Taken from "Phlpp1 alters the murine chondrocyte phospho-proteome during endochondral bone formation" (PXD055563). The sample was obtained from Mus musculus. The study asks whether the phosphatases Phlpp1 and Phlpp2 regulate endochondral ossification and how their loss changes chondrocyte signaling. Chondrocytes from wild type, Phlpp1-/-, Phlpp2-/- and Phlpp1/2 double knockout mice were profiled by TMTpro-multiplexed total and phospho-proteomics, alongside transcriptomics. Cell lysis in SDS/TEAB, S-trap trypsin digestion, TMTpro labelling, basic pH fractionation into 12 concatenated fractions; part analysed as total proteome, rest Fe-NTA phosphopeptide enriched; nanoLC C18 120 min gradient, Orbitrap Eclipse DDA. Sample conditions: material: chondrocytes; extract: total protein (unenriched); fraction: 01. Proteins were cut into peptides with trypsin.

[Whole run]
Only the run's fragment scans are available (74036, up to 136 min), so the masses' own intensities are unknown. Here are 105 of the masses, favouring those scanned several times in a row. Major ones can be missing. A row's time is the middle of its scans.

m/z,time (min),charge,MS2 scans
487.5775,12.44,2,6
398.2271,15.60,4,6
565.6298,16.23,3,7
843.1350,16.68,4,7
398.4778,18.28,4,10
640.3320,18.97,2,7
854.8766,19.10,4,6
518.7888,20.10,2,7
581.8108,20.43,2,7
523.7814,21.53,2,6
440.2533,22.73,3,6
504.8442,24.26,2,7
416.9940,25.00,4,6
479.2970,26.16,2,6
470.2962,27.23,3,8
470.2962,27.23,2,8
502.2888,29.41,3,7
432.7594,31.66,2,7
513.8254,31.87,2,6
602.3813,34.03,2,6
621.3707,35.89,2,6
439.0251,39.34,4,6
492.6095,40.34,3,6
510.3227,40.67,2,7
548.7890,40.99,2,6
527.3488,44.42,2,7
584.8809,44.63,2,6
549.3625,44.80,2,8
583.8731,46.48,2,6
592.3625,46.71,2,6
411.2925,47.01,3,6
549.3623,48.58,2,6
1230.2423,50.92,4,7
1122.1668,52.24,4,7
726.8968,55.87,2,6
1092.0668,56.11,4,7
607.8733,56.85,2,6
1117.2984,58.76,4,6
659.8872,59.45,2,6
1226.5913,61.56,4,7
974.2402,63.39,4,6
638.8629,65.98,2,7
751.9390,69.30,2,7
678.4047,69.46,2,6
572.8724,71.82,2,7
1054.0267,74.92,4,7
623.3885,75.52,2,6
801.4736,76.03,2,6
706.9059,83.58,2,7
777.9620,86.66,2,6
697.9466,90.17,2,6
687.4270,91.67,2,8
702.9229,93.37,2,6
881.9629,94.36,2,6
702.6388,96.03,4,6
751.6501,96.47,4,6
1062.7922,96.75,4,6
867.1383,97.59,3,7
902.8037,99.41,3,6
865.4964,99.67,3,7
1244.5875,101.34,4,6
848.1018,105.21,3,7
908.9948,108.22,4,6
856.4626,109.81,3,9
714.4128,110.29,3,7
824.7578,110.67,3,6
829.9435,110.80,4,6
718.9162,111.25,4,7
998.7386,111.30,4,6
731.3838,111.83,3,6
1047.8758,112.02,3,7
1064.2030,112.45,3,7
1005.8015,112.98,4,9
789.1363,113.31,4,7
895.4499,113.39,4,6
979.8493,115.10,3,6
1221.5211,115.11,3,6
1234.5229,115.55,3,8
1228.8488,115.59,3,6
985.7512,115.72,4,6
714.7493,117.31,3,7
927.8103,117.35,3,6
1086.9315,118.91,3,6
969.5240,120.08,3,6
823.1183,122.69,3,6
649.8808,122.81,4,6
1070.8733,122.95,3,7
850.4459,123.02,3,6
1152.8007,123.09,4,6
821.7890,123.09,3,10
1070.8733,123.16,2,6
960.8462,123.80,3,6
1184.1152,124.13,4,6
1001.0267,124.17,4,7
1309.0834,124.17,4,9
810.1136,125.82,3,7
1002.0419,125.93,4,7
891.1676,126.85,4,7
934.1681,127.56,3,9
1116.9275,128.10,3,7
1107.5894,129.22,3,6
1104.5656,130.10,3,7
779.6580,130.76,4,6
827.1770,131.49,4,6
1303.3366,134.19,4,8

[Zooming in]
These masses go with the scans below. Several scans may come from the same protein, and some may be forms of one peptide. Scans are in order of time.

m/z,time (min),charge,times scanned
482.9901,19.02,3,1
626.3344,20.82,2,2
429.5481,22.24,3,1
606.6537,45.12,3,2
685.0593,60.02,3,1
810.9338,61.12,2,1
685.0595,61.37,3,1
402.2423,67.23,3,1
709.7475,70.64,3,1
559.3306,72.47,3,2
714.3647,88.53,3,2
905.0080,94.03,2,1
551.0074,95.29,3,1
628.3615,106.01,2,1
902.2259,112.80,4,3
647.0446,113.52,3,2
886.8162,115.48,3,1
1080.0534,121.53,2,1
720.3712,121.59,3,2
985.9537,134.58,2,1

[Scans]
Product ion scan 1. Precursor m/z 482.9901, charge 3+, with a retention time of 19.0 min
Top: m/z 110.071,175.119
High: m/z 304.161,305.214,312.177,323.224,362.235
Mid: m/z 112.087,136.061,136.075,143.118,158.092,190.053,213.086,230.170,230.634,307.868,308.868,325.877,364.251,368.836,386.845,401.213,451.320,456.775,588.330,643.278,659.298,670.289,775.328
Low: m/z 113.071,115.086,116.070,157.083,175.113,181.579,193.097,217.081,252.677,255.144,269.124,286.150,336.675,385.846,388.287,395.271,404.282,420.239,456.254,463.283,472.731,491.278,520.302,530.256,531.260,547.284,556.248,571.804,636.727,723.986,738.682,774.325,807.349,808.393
Fragment ions: nothing assigned
Plausible peptides: no confident match

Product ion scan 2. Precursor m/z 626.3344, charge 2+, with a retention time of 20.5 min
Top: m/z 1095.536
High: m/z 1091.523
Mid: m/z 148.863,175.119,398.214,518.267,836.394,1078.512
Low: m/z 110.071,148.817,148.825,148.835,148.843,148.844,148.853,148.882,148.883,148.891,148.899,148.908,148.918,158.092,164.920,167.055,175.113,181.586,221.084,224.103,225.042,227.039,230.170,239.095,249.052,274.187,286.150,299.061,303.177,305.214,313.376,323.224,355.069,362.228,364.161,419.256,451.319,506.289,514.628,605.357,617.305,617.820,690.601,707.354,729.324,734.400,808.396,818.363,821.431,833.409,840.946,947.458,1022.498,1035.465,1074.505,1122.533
Fragment ions: 158.092 is y1-NH3+ | 175.119 is y1+ | 286.150 is y2-NH3+ | 303.177 is y2+ | 305.214 is intact tag | 419.256 is b1+ | 506.289 is b2+ | 518.267 is y4+ | 605.357 is b3+ | 617.820 is parent-NH3++ | 734.400 is b4+ | 821.431 is b5+ | 833.409 is y7+
Plausible peptides:
1. [TMTpro]-NSVESQQR [confident, 99%]

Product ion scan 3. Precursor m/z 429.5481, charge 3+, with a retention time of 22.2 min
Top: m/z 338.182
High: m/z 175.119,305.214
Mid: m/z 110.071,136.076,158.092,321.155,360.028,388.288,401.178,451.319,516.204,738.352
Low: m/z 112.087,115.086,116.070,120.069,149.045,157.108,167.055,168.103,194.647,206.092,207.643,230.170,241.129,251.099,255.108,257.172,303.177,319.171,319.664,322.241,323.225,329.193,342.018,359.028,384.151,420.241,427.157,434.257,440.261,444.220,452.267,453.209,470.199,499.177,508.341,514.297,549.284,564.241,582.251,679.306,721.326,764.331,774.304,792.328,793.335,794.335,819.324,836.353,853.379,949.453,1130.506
Fragment ions: 112.087 is imm. R-NH3 | 136.076 is imm. Y | 157.108 is y1-H2O+ | 158.092 is y1-NH3+ | 175.119 is y1+ | 305.214 is intact tag | 321.155 is y2-NH3+ | 338.182 is y2+ | 401.178 is N[Deamidated]RE internal | 434.257 is b1+ | 453.209 is y3+ | 516.204 is N[Deamidated]RED internal | 549.284 is b2+ | 564.241 is y4-H2O+ | 582.251 is y4+ | 721.326 is y5-NH3+ | 738.352 is y5+ | 836.353 is y6-NH3+ | 853.379 is y6+ | 949.453 is b5+
Plausible peptides:
1. [TMTpro]-EN[Deamidated]REDYR [confident, 99%]

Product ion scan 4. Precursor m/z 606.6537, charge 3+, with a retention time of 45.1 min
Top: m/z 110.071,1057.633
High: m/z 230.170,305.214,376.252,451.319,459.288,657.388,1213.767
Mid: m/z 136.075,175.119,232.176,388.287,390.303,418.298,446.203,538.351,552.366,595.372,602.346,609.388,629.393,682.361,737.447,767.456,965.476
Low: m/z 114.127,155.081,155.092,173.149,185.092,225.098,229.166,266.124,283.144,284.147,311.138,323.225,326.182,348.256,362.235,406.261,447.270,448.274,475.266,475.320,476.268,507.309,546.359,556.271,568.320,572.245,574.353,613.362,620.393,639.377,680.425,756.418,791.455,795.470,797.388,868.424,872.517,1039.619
Fragment ions: 175.119 is y1+ | 305.214 is intact tag | 326.182 is y3-NH3+ | 348.256 is a1+ | 376.252 is b1+ | 568.320 is y6+ | 574.353 is a3+ | 602.346 is b3+ | 682.361 is y8+ | 756.418 is b5+ | 797.388 is y9+ | 868.424 is y10+ | 965.476 is y11+
Plausible peptides:
1. [TMTpro]-APEPGPPADGGPGAPAR [confident, 99%]

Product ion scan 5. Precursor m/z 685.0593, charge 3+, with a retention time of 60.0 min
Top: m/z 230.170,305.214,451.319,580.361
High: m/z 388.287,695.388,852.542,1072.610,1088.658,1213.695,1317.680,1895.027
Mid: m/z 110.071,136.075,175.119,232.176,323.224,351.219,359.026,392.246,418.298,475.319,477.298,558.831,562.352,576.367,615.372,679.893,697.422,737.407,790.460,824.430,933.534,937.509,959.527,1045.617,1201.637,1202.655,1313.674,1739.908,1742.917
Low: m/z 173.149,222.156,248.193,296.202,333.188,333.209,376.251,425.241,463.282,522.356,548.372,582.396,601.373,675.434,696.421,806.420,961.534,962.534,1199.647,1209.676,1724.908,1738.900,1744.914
Fragment ions: 136.075 is imm. Y | 305.214 is intact tag | 451.319 is y1+ | 477.298 is b3++ | 558.831 is b4++ | 562.352 is y2-H2O+ | 580.361 is y2+ | 615.372 is b5++ | 679.893 is b6++ | 695.388 is y3+ | 737.407 is b7++ | 806.420 is y4-H2O+ | 824.430 is y4+ | 852.542 is b2+ | 937.509 is y5+
Plausible peptides:
1. [TMTpro]-K[TMTpro]DTYLEN[Deamidated]EK[TMTpro] [confident, 99%]

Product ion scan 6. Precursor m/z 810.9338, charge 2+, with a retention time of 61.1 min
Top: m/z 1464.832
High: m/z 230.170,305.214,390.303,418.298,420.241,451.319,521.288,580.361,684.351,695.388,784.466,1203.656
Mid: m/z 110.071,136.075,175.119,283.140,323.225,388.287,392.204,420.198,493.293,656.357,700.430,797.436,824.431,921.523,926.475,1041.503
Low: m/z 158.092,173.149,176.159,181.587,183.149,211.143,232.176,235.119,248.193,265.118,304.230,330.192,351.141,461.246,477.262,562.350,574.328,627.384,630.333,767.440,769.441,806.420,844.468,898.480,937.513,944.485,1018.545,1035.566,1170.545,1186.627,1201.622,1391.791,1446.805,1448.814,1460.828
Compared with scan 5, the neutral mass is about 432.30 Da lighter. Recurring here: scan 5's y1+, y2+, y3+, y4+ and y5+. Moved by the same mass: scan 5's b2+ to 420.241 (b1+ here).
Fragment ions: 136.075 is imm. Y | 305.214 is intact tag | 420.241 is b1+ | 451.319 is y1+ | 493.293 is a2+ | 521.288 is b2+ | 562.350 is y2-H2O+ | 580.361 is y2+ | 656.357 is a3+ | 684.351 is b3+ | 695.388 is y3+ | 769.441 is a4+ | 797.436 is b4+ | 806.420 is y4-H2O+ | 824.431 is y4+ | 898.480 is a5+ | 926.475 is b5+ | 937.513 is y5+ | 1041.503 is b6+ | 1170.545 is b7+ | 1201.622 is y7+
Plausible peptides:
1. [TMTpro]-DTYLEN[Deamidated]EK[TMTpro] [confident, 99%]

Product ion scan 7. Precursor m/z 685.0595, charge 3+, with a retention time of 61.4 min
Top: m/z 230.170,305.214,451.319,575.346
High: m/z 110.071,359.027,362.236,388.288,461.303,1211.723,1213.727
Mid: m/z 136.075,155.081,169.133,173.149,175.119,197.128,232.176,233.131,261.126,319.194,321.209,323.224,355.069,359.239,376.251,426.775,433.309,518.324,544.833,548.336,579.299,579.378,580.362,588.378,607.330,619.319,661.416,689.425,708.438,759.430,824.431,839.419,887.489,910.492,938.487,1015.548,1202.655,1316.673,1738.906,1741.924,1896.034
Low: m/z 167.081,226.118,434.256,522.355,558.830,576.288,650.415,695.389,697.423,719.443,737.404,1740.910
Same precursor as scan 5. Recurring here: scan 5's b4++, b7++, y1+, y2+, y3+ and y4+.
Fragment ions: 136.075 is imm. Y | 305.214 is intact tag | 426.775 is b2++ | 433.309 is y1-H2O+ | 451.319 is y1+ | 558.830 is b4++ | 580.362 is y2+ | 695.389 is y3+ | 737.404 is b7++ | 824.431 is y4+ | 1211.723 is b5-H2O+
Plausible peptides:
1. [TMTpro]-K[TMTpro]DTYLEN[Deamidated]EK[TMTpro] [confident, 99%]

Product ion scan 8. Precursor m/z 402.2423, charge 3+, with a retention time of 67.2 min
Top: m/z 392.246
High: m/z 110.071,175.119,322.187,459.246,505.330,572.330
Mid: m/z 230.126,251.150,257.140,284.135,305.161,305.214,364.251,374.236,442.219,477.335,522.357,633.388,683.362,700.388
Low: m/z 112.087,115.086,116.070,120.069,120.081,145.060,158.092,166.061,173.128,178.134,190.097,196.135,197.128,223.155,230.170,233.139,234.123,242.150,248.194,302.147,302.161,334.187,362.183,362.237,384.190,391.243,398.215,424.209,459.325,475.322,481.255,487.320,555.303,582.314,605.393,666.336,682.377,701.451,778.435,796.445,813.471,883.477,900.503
Fragment ions: 110.071 is imm. H | 112.087 is imm. R-NH3 | 120.081 is imm. F | 158.092 is y1-NH3+ | 175.119 is y1+ | 223.155 is LH-CO internal | 230.126 is y3++ | 242.150 is LQ internal | 251.150 is LH internal | 305.161 is y2-NH3+ | 305.214 is intact tag | 322.187 is y2+ | 364.251 is a1+ | 392.246 is b1+ | 398.215 is LHF internal | 442.219 is y3-NH3+ | 459.246 is y3+ | 477.335 is a2+ | 487.320 is b2-H2O+ | 505.330 is b2+ | 555.303 is y4-NH3+ | 572.330 is y4+ | 605.393 is a3+ | 633.388 is b3+ | 683.362 is y5-NH3+ | 700.388 is y5+ | 796.445 is y6-NH3+ | 813.471 is y6+
Plausible peptides:
1. [TMTpro]-SLQLHFR [confident, 99%]

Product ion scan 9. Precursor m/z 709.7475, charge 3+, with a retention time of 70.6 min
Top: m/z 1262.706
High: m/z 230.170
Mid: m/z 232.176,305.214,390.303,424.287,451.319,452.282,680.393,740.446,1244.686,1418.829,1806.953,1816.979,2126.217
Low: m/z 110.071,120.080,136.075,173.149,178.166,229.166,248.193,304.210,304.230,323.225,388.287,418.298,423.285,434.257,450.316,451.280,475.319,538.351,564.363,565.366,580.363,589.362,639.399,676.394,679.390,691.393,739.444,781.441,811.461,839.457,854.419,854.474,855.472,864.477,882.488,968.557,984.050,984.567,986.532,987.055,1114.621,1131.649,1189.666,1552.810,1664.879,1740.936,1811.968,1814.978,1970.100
Fragment ions: 120.080 is imm. F | 136.075 is imm. Y | 305.214 is intact tag | 390.303 is a1+ | 418.298 is b1+ | 451.319 is y1+ | 475.319 is b2+ | 580.363 is y2+ | 589.362 is b3+ | 676.394 is b4+ | 691.393 is y3-H2O+ | 811.461 is a5+ | 839.457 is b5+ | 855.472 is y9++ | 986.532 is b6+ | 1418.829 is b7+
Plausible peptides:
1. [TMTpro]-IGNSYFK[TMTpro]EEK[TMTpro] [confident, 99%]
Apparently also in the isolation window: [TMTpro]-FIDTTSK[TMTpro] [z=2] - 538.351 is y2+ | 565.366 is b2+ | 639.399 is y3+ | 680.393 is b3+ | 740.446 is y4+ | 781.441 is b4+ | 882.488 is b5+ | 968.557 is y6+

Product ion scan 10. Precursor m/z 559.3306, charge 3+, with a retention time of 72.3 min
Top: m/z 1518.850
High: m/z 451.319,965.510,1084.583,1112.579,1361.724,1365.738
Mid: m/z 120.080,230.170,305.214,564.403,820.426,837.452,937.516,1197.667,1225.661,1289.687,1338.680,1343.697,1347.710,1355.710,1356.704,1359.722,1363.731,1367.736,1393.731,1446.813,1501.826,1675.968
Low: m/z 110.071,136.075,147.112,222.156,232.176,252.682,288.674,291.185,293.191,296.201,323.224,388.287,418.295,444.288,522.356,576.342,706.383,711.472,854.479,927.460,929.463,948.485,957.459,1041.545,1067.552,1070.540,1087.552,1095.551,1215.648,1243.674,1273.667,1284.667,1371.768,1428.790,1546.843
Fragment ions: 120.080 is imm. F | 288.674 is b2++ | 305.214 is intact tag | 451.319 is y1+ | 564.403 is y2+ | 576.342 is b2+ | 706.383 is b3-NH3+ | 711.472 is y3+ | 820.426 is b4-NH3+ | 837.452 is b4+ | 937.516 is a5+ | 948.485 is b5-NH3+ | 965.510 is b5+ | 1084.583 is a6+ | 1095.551 is b6-NH3+ | 1112.579 is b6+ | 1197.667 is y7-H2O+ | 1225.661 is b7+ | 1675.968 is parent+
Plausible peptides:
1. [TMTpro]-RDFNQFIK[TMTpro] [confident, 99%]

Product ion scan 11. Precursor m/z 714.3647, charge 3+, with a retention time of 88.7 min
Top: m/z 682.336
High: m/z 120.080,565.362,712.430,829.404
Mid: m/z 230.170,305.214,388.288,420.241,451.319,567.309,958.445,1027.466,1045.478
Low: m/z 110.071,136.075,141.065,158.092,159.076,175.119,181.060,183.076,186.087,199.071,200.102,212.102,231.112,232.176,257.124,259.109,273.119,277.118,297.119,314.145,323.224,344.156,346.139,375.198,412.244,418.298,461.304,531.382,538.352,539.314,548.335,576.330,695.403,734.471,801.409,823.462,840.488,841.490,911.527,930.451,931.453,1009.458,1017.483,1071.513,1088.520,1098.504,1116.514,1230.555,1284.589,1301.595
Fragment ions: 120.080 is imm. F | 141.065 is SA-H2O internal | 158.092 is AN-CO internal | 159.076 is SA internal | 186.087 is AN internal | 200.102 is AQ internal | 257.124 is ANA internal | 259.109 is FE-H2O internal | 273.119 is SAN internal | 277.118 is FE internal | 305.214 is intact tag | 314.145 is NAQ internal | 344.156 is SANA internal | 420.241 is b1+ | 451.319 is y1+ | 539.314 is a2+ | 548.335 is y2-NH3+ | 565.362 is y2+ | 567.309 is b2+ | 682.336 is b3+ | 695.403 is y3-NH3+ | 712.430 is y3+ | 801.409 is a4+ | 823.462 is y4-NH3+ | 829.404 is b4+ | 840.488 is y4+ | 911.527 is y5+ | 930.451 is a5+ | 958.445 is b5+ | 1017.483 is a6+ | 1027.466 is b6-H2O+ | 1045.478 is b6+ | 1088.520 is a7+ | 1098.504 is b7-H2O+ | 1116.514 is b7+ | 1230.555 is b8+ | 1301.595 is b9+
Plausible peptides:
1. [TMTpro]-DFDFESANAQFNK[TMTpro] [confident, 99%]

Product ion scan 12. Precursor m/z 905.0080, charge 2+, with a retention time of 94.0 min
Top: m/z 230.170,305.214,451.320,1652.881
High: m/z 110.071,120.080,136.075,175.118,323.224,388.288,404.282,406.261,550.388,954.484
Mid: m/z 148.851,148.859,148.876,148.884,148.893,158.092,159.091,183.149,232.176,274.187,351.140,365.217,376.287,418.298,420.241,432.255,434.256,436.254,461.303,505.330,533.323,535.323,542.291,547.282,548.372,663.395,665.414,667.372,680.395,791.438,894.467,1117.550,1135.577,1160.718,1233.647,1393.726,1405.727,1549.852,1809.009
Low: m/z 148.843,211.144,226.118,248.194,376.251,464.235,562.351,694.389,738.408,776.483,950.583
Fragment ions: 136.075 is imm. Y | 158.092 is y1-NH3+ | 175.118 is y1+ | 274.187 is y2+ | 305.214 is intact tag | 376.287 is a1+ | 404.282 is b1+ | 505.330 is b2+ | 548.372 is a3+ | 694.389 is y6+ | 894.467 is y8+ | 1233.647 is y11+ | 1405.727 is y13+ | 1809.009 is parent+
Plausible peptides:
1. [TMTpro]-VTAPLEAEYSGLVR [confident, 99%]

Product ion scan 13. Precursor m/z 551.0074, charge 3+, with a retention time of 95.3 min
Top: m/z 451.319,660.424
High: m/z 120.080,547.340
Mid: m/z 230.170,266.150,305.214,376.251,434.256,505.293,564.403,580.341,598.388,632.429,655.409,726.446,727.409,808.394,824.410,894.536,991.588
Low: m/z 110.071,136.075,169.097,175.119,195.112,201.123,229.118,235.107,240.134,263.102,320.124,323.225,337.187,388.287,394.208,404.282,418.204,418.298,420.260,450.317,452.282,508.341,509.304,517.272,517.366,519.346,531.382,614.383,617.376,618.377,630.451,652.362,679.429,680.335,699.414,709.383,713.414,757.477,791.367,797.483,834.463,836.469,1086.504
Fragment ions: 120.080 is imm. F | 169.097 is PA internal | 195.112 is PP internal | 240.134 is PAA internal | 266.150 is PPA internal | 305.214 is intact tag | 337.187 is PPAA internal | 394.208 is PPAAG internal | 434.256 is b1+ | 451.319 is y1+ | 519.346 is a2+ | 547.340 is b2+ | 598.388 is y2+ | 632.429 is a3+ | 655.409 is y3+ | 660.424 is b3+ | 726.446 is y4+ | 757.477 is b4+ | 797.483 is y5+ | 894.536 is y6+ | 991.588 is y7+
Plausible peptides:
1. [TMTpro]-ELLPPAAGFK[TMTpro] [confident, 99%]

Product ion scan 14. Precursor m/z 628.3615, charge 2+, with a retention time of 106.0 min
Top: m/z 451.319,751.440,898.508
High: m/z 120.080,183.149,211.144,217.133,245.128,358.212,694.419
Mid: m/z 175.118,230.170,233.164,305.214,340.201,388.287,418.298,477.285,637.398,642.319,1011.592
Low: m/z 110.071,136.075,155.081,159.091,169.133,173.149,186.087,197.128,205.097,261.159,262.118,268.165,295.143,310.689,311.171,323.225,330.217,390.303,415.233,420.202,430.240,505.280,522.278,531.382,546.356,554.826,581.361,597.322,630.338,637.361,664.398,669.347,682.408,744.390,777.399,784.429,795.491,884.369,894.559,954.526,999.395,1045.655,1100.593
Fragment ions: 120.080 is imm. F | 159.091 is imm. W | 183.149 is PL-CO internal | 205.097 is FG internal | 211.144 is PL internal | 217.133 is a2+ | 233.164 is LF-CO internal | 245.128 is b2+ | 261.159 is LF internal | 262.118 is FGG internal | 305.214 is intact tag | 330.217 is a3+ | 340.201 is b3-H2O+ | 358.212 is b3+ | 415.233 is PLFG internal | 451.319 is y1+ | 477.285 is a4+ | 505.280 is b4+ | 554.826 is y7++ | 637.398 is y2+ | 694.419 is y3+ | 751.440 is y4+ | 898.508 is y5+ | 1011.592 is y6+
Plausible peptides:
1. FPLFGGWK[TMTpro] [confident, 99%]

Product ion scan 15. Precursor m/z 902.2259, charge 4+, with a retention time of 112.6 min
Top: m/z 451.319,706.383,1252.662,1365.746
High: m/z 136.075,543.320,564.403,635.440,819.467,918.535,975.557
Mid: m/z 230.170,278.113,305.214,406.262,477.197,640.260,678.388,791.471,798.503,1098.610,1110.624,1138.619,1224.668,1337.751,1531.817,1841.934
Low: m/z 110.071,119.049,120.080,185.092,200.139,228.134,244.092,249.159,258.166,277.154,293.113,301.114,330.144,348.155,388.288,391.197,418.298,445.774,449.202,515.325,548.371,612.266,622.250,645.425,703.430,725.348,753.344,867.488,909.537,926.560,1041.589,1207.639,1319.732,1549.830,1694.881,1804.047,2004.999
Fragment ions: 110.071 is imm. H | 136.075 is imm. Y | 185.092 is PS internal | 200.139 is NL-CO internal | 228.134 is NL internal | 244.092 is DQ internal | 249.159 is YI-CO internal | 277.154 is YI internal | 278.113 is YN internal | 293.113 is YE internal | 301.114 is GDQ internal | 305.214 is intact tag | 330.144 is PSY-H2O internal | 348.155 is PSY internal | 391.197 is YNL internal | 406.262 is b1+ | 451.319 is y1+ | 477.197 is PSYE internal | 515.325 is a2+ | 543.320 is b2+ | 564.403 is y2+ | 635.440 is y3+ | 640.260 is PSYEY internal | 678.388 is a3+ | 706.383 is b3+ | 753.344 is PSYEYL internal | 791.471 is a4+ | 798.503 is y4+ | 819.467 is b4+ | 909.537 is y5-NH3+ | 918.535 is b5+ | 926.560 is y5+ | 975.557 is b6+ | 1041.589 is y6+ | 1098.610 is y7+ | 1110.624 is a7+ | 1138.619 is b7+ | 1224.668 is a8+ | 1252.662 is b8+ | 1337.751 is a9+ | 1365.746 is b9+ | 1531.817 is b11-H2O+ | 1549.830 is b11+ | 1694.881 is b12-H2O+ | 1841.934 is b13+ | 2004.999 is b14+
Plausible peptides:
1. [TMTpro]-THYIVGYNLPSYEYLYNLGDQYALK[TMTpro] [confident, 99%]

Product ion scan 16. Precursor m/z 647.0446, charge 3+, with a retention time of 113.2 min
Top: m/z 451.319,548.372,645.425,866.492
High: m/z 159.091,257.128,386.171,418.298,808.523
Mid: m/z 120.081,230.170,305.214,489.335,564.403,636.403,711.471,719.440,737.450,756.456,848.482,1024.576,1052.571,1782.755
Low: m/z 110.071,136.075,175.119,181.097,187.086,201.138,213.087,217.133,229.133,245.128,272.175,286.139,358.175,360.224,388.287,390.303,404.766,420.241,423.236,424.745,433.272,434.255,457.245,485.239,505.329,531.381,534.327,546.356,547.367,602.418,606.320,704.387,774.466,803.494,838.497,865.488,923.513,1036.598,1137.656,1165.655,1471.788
Fragment ions: 120.081 is imm. F | 159.091 is imm. W | 305.214 is intact tag | 390.303 is a1+ | 418.298 is b1+ | 451.319 is y1+ | 489.335 is b2+ | 548.372 is y2+ | 636.403 is b3+ | 645.425 is y3+ | 719.440 is b4-H2O+ | 737.450 is b4+ | 756.456 is y4-H2O+ | 774.466 is y4+ | 838.497 is a5+ | 848.482 is b5-H2O+ | 866.492 is b5+ | 1024.576 is a6+ | 1052.571 is b6+ | 1137.656 is a7+ | 1165.655 is b7+
Plausible peptides:
1. [TMTpro]-IAFTEWIEPPK[TMTpro] [confident, 99%]

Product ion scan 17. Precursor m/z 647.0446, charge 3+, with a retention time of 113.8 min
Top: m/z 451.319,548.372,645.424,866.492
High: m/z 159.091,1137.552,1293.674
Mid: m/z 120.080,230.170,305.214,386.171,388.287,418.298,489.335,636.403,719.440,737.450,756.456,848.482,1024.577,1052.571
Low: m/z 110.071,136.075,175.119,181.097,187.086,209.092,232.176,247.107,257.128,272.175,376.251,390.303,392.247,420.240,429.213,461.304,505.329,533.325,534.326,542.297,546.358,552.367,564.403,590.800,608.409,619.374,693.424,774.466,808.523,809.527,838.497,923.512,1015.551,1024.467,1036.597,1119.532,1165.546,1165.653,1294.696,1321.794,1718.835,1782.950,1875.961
The same precursor as scan 16. The peaks in common include that scan's b4+, b5+, b6+, b7+, y1+, y2+, y3+ and y4+.
Fragment ions: 120.080 is imm. F | 159.091 is imm. W | 305.214 is intact tag | 390.303 is a1+ | 418.298 is b1+ | 429.213 is EWI internal | 451.319 is y1+ | 489.335 is b2+ | 548.372 is y2+ | 608.409 is a3+ | 636.403 is b3+ | 645.424 is y3+ | 719.440 is b4-H2O+ | 737.450 is b4+ | 756.456 is y4-H2O+ | 774.466 is y4+ | 838.497 is a5+ | 848.482 is b5-H2O+ | 866.492 is b5+ | 1024.577 is a6+ | 1052.571 is b6+ | 1165.653 is b7+ | 1294.696 is b8+
Plausible peptides:
1. [TMTpro]-IAFTEWIEPPK[TMTpro] [confident, 99%]

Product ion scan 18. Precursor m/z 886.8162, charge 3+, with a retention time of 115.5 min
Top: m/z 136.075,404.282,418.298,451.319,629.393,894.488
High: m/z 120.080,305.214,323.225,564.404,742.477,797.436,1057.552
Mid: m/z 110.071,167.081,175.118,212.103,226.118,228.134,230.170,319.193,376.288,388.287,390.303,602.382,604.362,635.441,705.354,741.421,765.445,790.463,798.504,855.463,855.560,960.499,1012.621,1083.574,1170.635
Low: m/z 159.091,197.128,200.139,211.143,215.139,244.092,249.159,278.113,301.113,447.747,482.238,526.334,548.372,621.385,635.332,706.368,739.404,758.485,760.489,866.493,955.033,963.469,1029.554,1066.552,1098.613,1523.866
Relative to scan 15, the neutral mass is about 947.45 Da lighter. Shared peaks include scan 15's y1+, y2+, y3+, y4+ and y7+. Moved by the same mass: scan 15's b9+ to 418.298 (b1+ here), b11+ to 602.382 (b3+ here), b13+ to 894.488 (b5+ here), b14+ to 1057.552 (b6+ here).
Fragment ions: 136.075 is imm. Y | 301.113 is GDQ internal | 305.214 is intact tag | 390.303 is a1+ | 418.298 is b1+ | 451.319 is y1+ | 564.404 is y2+ | 602.382 is b3+ | 635.441 is y3+ | 765.445 is b4+ | 798.504 is y4+ | 866.493 is a5+ | 894.488 is b5+ | 1029.554 is a6+ | 1057.552 is b6+ | 1098.613 is y7+ | 1170.635 is b7+
Plausible peptides:
1. [TMTpro]-LPSYEYLYNLGDQYALK[TMTpro] [confident, 99%]

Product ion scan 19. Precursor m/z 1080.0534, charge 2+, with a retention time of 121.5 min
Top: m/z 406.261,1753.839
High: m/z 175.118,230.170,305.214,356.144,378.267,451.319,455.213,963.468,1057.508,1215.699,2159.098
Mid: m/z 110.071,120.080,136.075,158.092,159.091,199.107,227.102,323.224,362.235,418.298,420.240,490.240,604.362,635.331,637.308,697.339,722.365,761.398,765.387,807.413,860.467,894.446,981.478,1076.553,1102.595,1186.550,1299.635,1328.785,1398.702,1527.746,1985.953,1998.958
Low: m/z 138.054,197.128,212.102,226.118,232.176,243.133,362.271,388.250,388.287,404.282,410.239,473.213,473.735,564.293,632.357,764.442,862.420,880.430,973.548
Fragment ions: 120.080 is imm. F | 136.075 is imm. Y | 158.092 is y1-NH3+ | 159.091 is imm. W | 175.118 is y1+ | 199.107 is PE-CO internal | 227.102 is PE internal | 243.133 is IE internal | 305.214 is intact tag | 356.144 is PEE internal | 378.267 is a1+ | 406.261 is b1+ | 455.213 is PEEV internal | 473.213 is y3-NH3+ | 490.240 is y3+ | 604.362 is a3+ | 632.357 is b3+ | 637.308 is y4+ | 697.339 is PEEVIE internal | 761.398 is b4+ | 807.413 is y6+ | 860.467 is b5+ | 894.446 is y7+ | 973.548 is b6+ | 1057.508 is y8+ | 1102.595 is b7+ | 1186.550 is y9+ | 1299.635 is y10+ | 1398.702 is y11+ | 1527.746 is y12+ | 1753.839 is y14+ | 2159.098 is parent+
Plausible peptides:
1. [TMTpro]-TPEEVIEYSAVFWER [confident, 99%]

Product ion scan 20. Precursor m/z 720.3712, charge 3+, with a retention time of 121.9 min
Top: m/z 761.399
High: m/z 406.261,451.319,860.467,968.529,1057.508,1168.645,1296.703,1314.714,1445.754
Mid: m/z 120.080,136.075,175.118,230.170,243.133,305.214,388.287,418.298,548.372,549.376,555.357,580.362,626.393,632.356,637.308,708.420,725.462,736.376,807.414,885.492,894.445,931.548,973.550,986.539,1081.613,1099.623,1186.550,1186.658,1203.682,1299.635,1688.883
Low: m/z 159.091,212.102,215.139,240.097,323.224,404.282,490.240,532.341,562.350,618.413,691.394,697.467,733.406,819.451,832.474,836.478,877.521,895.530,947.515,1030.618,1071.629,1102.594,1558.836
The same neutral mass as scan 19, at another charge and at about the same time. The peaks in common include scan 19's y1+, y3+, y4+, y6+, y7+, y8+, y9+ and y10+.
Fragment ions: 120.080 is imm. F | 136.075 is imm. Y | 159.091 is imm. W | 175.118 is y1+ | 305.214 is intact tag | 406.261 is b1+ | 490.240 is y3+ | 632.356 is b3+ | 637.308 is y4+ | 733.406 is a4+ | 736.376 is y5+ | 761.399 is b4+ | 807.414 is y6+ | 832.474 is a5+ | 860.467 is b5+ | 894.445 is y7+ | 973.550 is b6+ | 1057.508 is y8+ | 1102.594 is b7+ | 1186.550 is y9+ | 1299.635 is y10+
Plausible peptides:
1. [TMTpro]-TPEEVIEYSAVFWER [confident, 99%]
Apparently also in the isolation window: [TMTpro]-LHAVC[Carbamidomethyl]TLSQMLEILQQQEK[TMTpro] [z=4] - 451.319 is y1+ | 555.357 is b2+ | 580.362 is y2+ | 626.393 is b3+ | 708.420 is y3+ | 725.462 is b4+ | 836.478 is y4+ | 885.492 is b5+ | 986.539 is b6+ | 1099.623 is b7+ | 1186.658 is b8+ | 1314.714 is b9+ | 1445.754 is b10+ | 1558.836 is b11+

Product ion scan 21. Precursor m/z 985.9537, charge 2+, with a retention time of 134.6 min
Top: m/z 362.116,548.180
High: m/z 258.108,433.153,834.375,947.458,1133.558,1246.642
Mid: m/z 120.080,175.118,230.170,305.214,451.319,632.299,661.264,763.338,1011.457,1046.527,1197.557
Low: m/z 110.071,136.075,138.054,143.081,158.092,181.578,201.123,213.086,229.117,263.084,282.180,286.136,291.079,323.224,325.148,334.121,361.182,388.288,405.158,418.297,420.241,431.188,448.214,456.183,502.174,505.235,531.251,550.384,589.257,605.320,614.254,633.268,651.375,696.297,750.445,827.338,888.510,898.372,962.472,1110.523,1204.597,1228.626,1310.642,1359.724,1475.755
Fragment ions: nothing assigned
Plausible peptides: unidentified

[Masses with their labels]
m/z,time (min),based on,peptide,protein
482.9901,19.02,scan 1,unknown,-
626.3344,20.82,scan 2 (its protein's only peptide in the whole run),[TMTpro]-NSVESQQR,Neil3 (rests on one peptide)
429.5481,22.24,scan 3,[TMTpro]-EN[Deamidated]REDYR,Stip1
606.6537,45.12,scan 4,[TMTpro]-APEPGPPADGGPGAPAR,Snx18
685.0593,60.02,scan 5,[TMTpro]-K[TMTpro]DTYLEN[Deamidated]EK[TMTpro],Rpn1
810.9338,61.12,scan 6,[TMTpro]-DTYLEN[Deamidated]EK[TMTpro],Rpn1
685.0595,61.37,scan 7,[TMTpro]-K[TMTpro]DTYLEN[Deamidated]EK[TMTpro],Rpn1
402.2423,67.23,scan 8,[TMTpro]-SLQLHFR,Itga5
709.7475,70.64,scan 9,[TMTpro]-IGNSYFK[TMTpro]EEK[TMTpro],Stip1
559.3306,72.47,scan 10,[TMTpro]-RDFNQFIK[TMTpro],Smarca5 (or a close relative)
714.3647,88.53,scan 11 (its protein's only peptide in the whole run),[TMTpro]-DFDFESANAQFNK[TMTpro],Lsm14a (rests on one peptide)
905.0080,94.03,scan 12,[TMTpro]-VTAPLEAEYSGLVR,Itga5
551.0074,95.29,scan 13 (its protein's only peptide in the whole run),[TMTpro]-ELLPPAAGFK[TMTpro],Xxylt1 (rests on one peptide)
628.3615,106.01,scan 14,FPLFGGWK[TMTpro],Rpn1
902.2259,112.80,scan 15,[TMTpro]-THYIVGYNLPSYEYLYNLGDQYALK[TMTpro],Rpn1
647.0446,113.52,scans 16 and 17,[TMTpro]-IAFTEWIEPPK[TMTpro],Smarca5
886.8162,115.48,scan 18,[TMTpro]-LPSYEYLYNLGDQYALK[TMTpro],Rpn1
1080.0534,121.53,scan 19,[TMTpro]-TPEEVIEYSAVFWER,Smarca5
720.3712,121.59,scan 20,[TMTpro]-TPEEVIEYSAVFWER,Smarca5
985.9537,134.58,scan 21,unknown,-

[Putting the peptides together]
- Scans 3 and 9: 2 peptides of Stress-induced-phosphoprotein 1 (Stip1, Q60864). These scans cover residues 291-297 and 306-315 of its 543 residues.
- Scans 5, 6, 7, 14, 15 and 18: 5 peptides of Dolichyl-diphosphooligosaccharide--protein glycosyltransferase subunit 1 (Rpn1, Q91YQ5). These scans cover residues 321-353 and 580-588 of its 608 residues.
- Scans 8 and 12: 2 peptides of Integrin alpha-5 (Itga5, P11688). These scans cover residues 698-711 and 937-943 of its 1053 residues.
- Scans 10, 16, 17, 19 and 20: 3 peptides of SWI/SNF-related matrix-associated actin-dependent regulator of chromatin subfamily A member 5 (Smarca5, Q91ZW3). These scans cover residues 724-734, 847-854 and 875-889 of its 1051 residues. 1 of the peptides could also come from a close relative.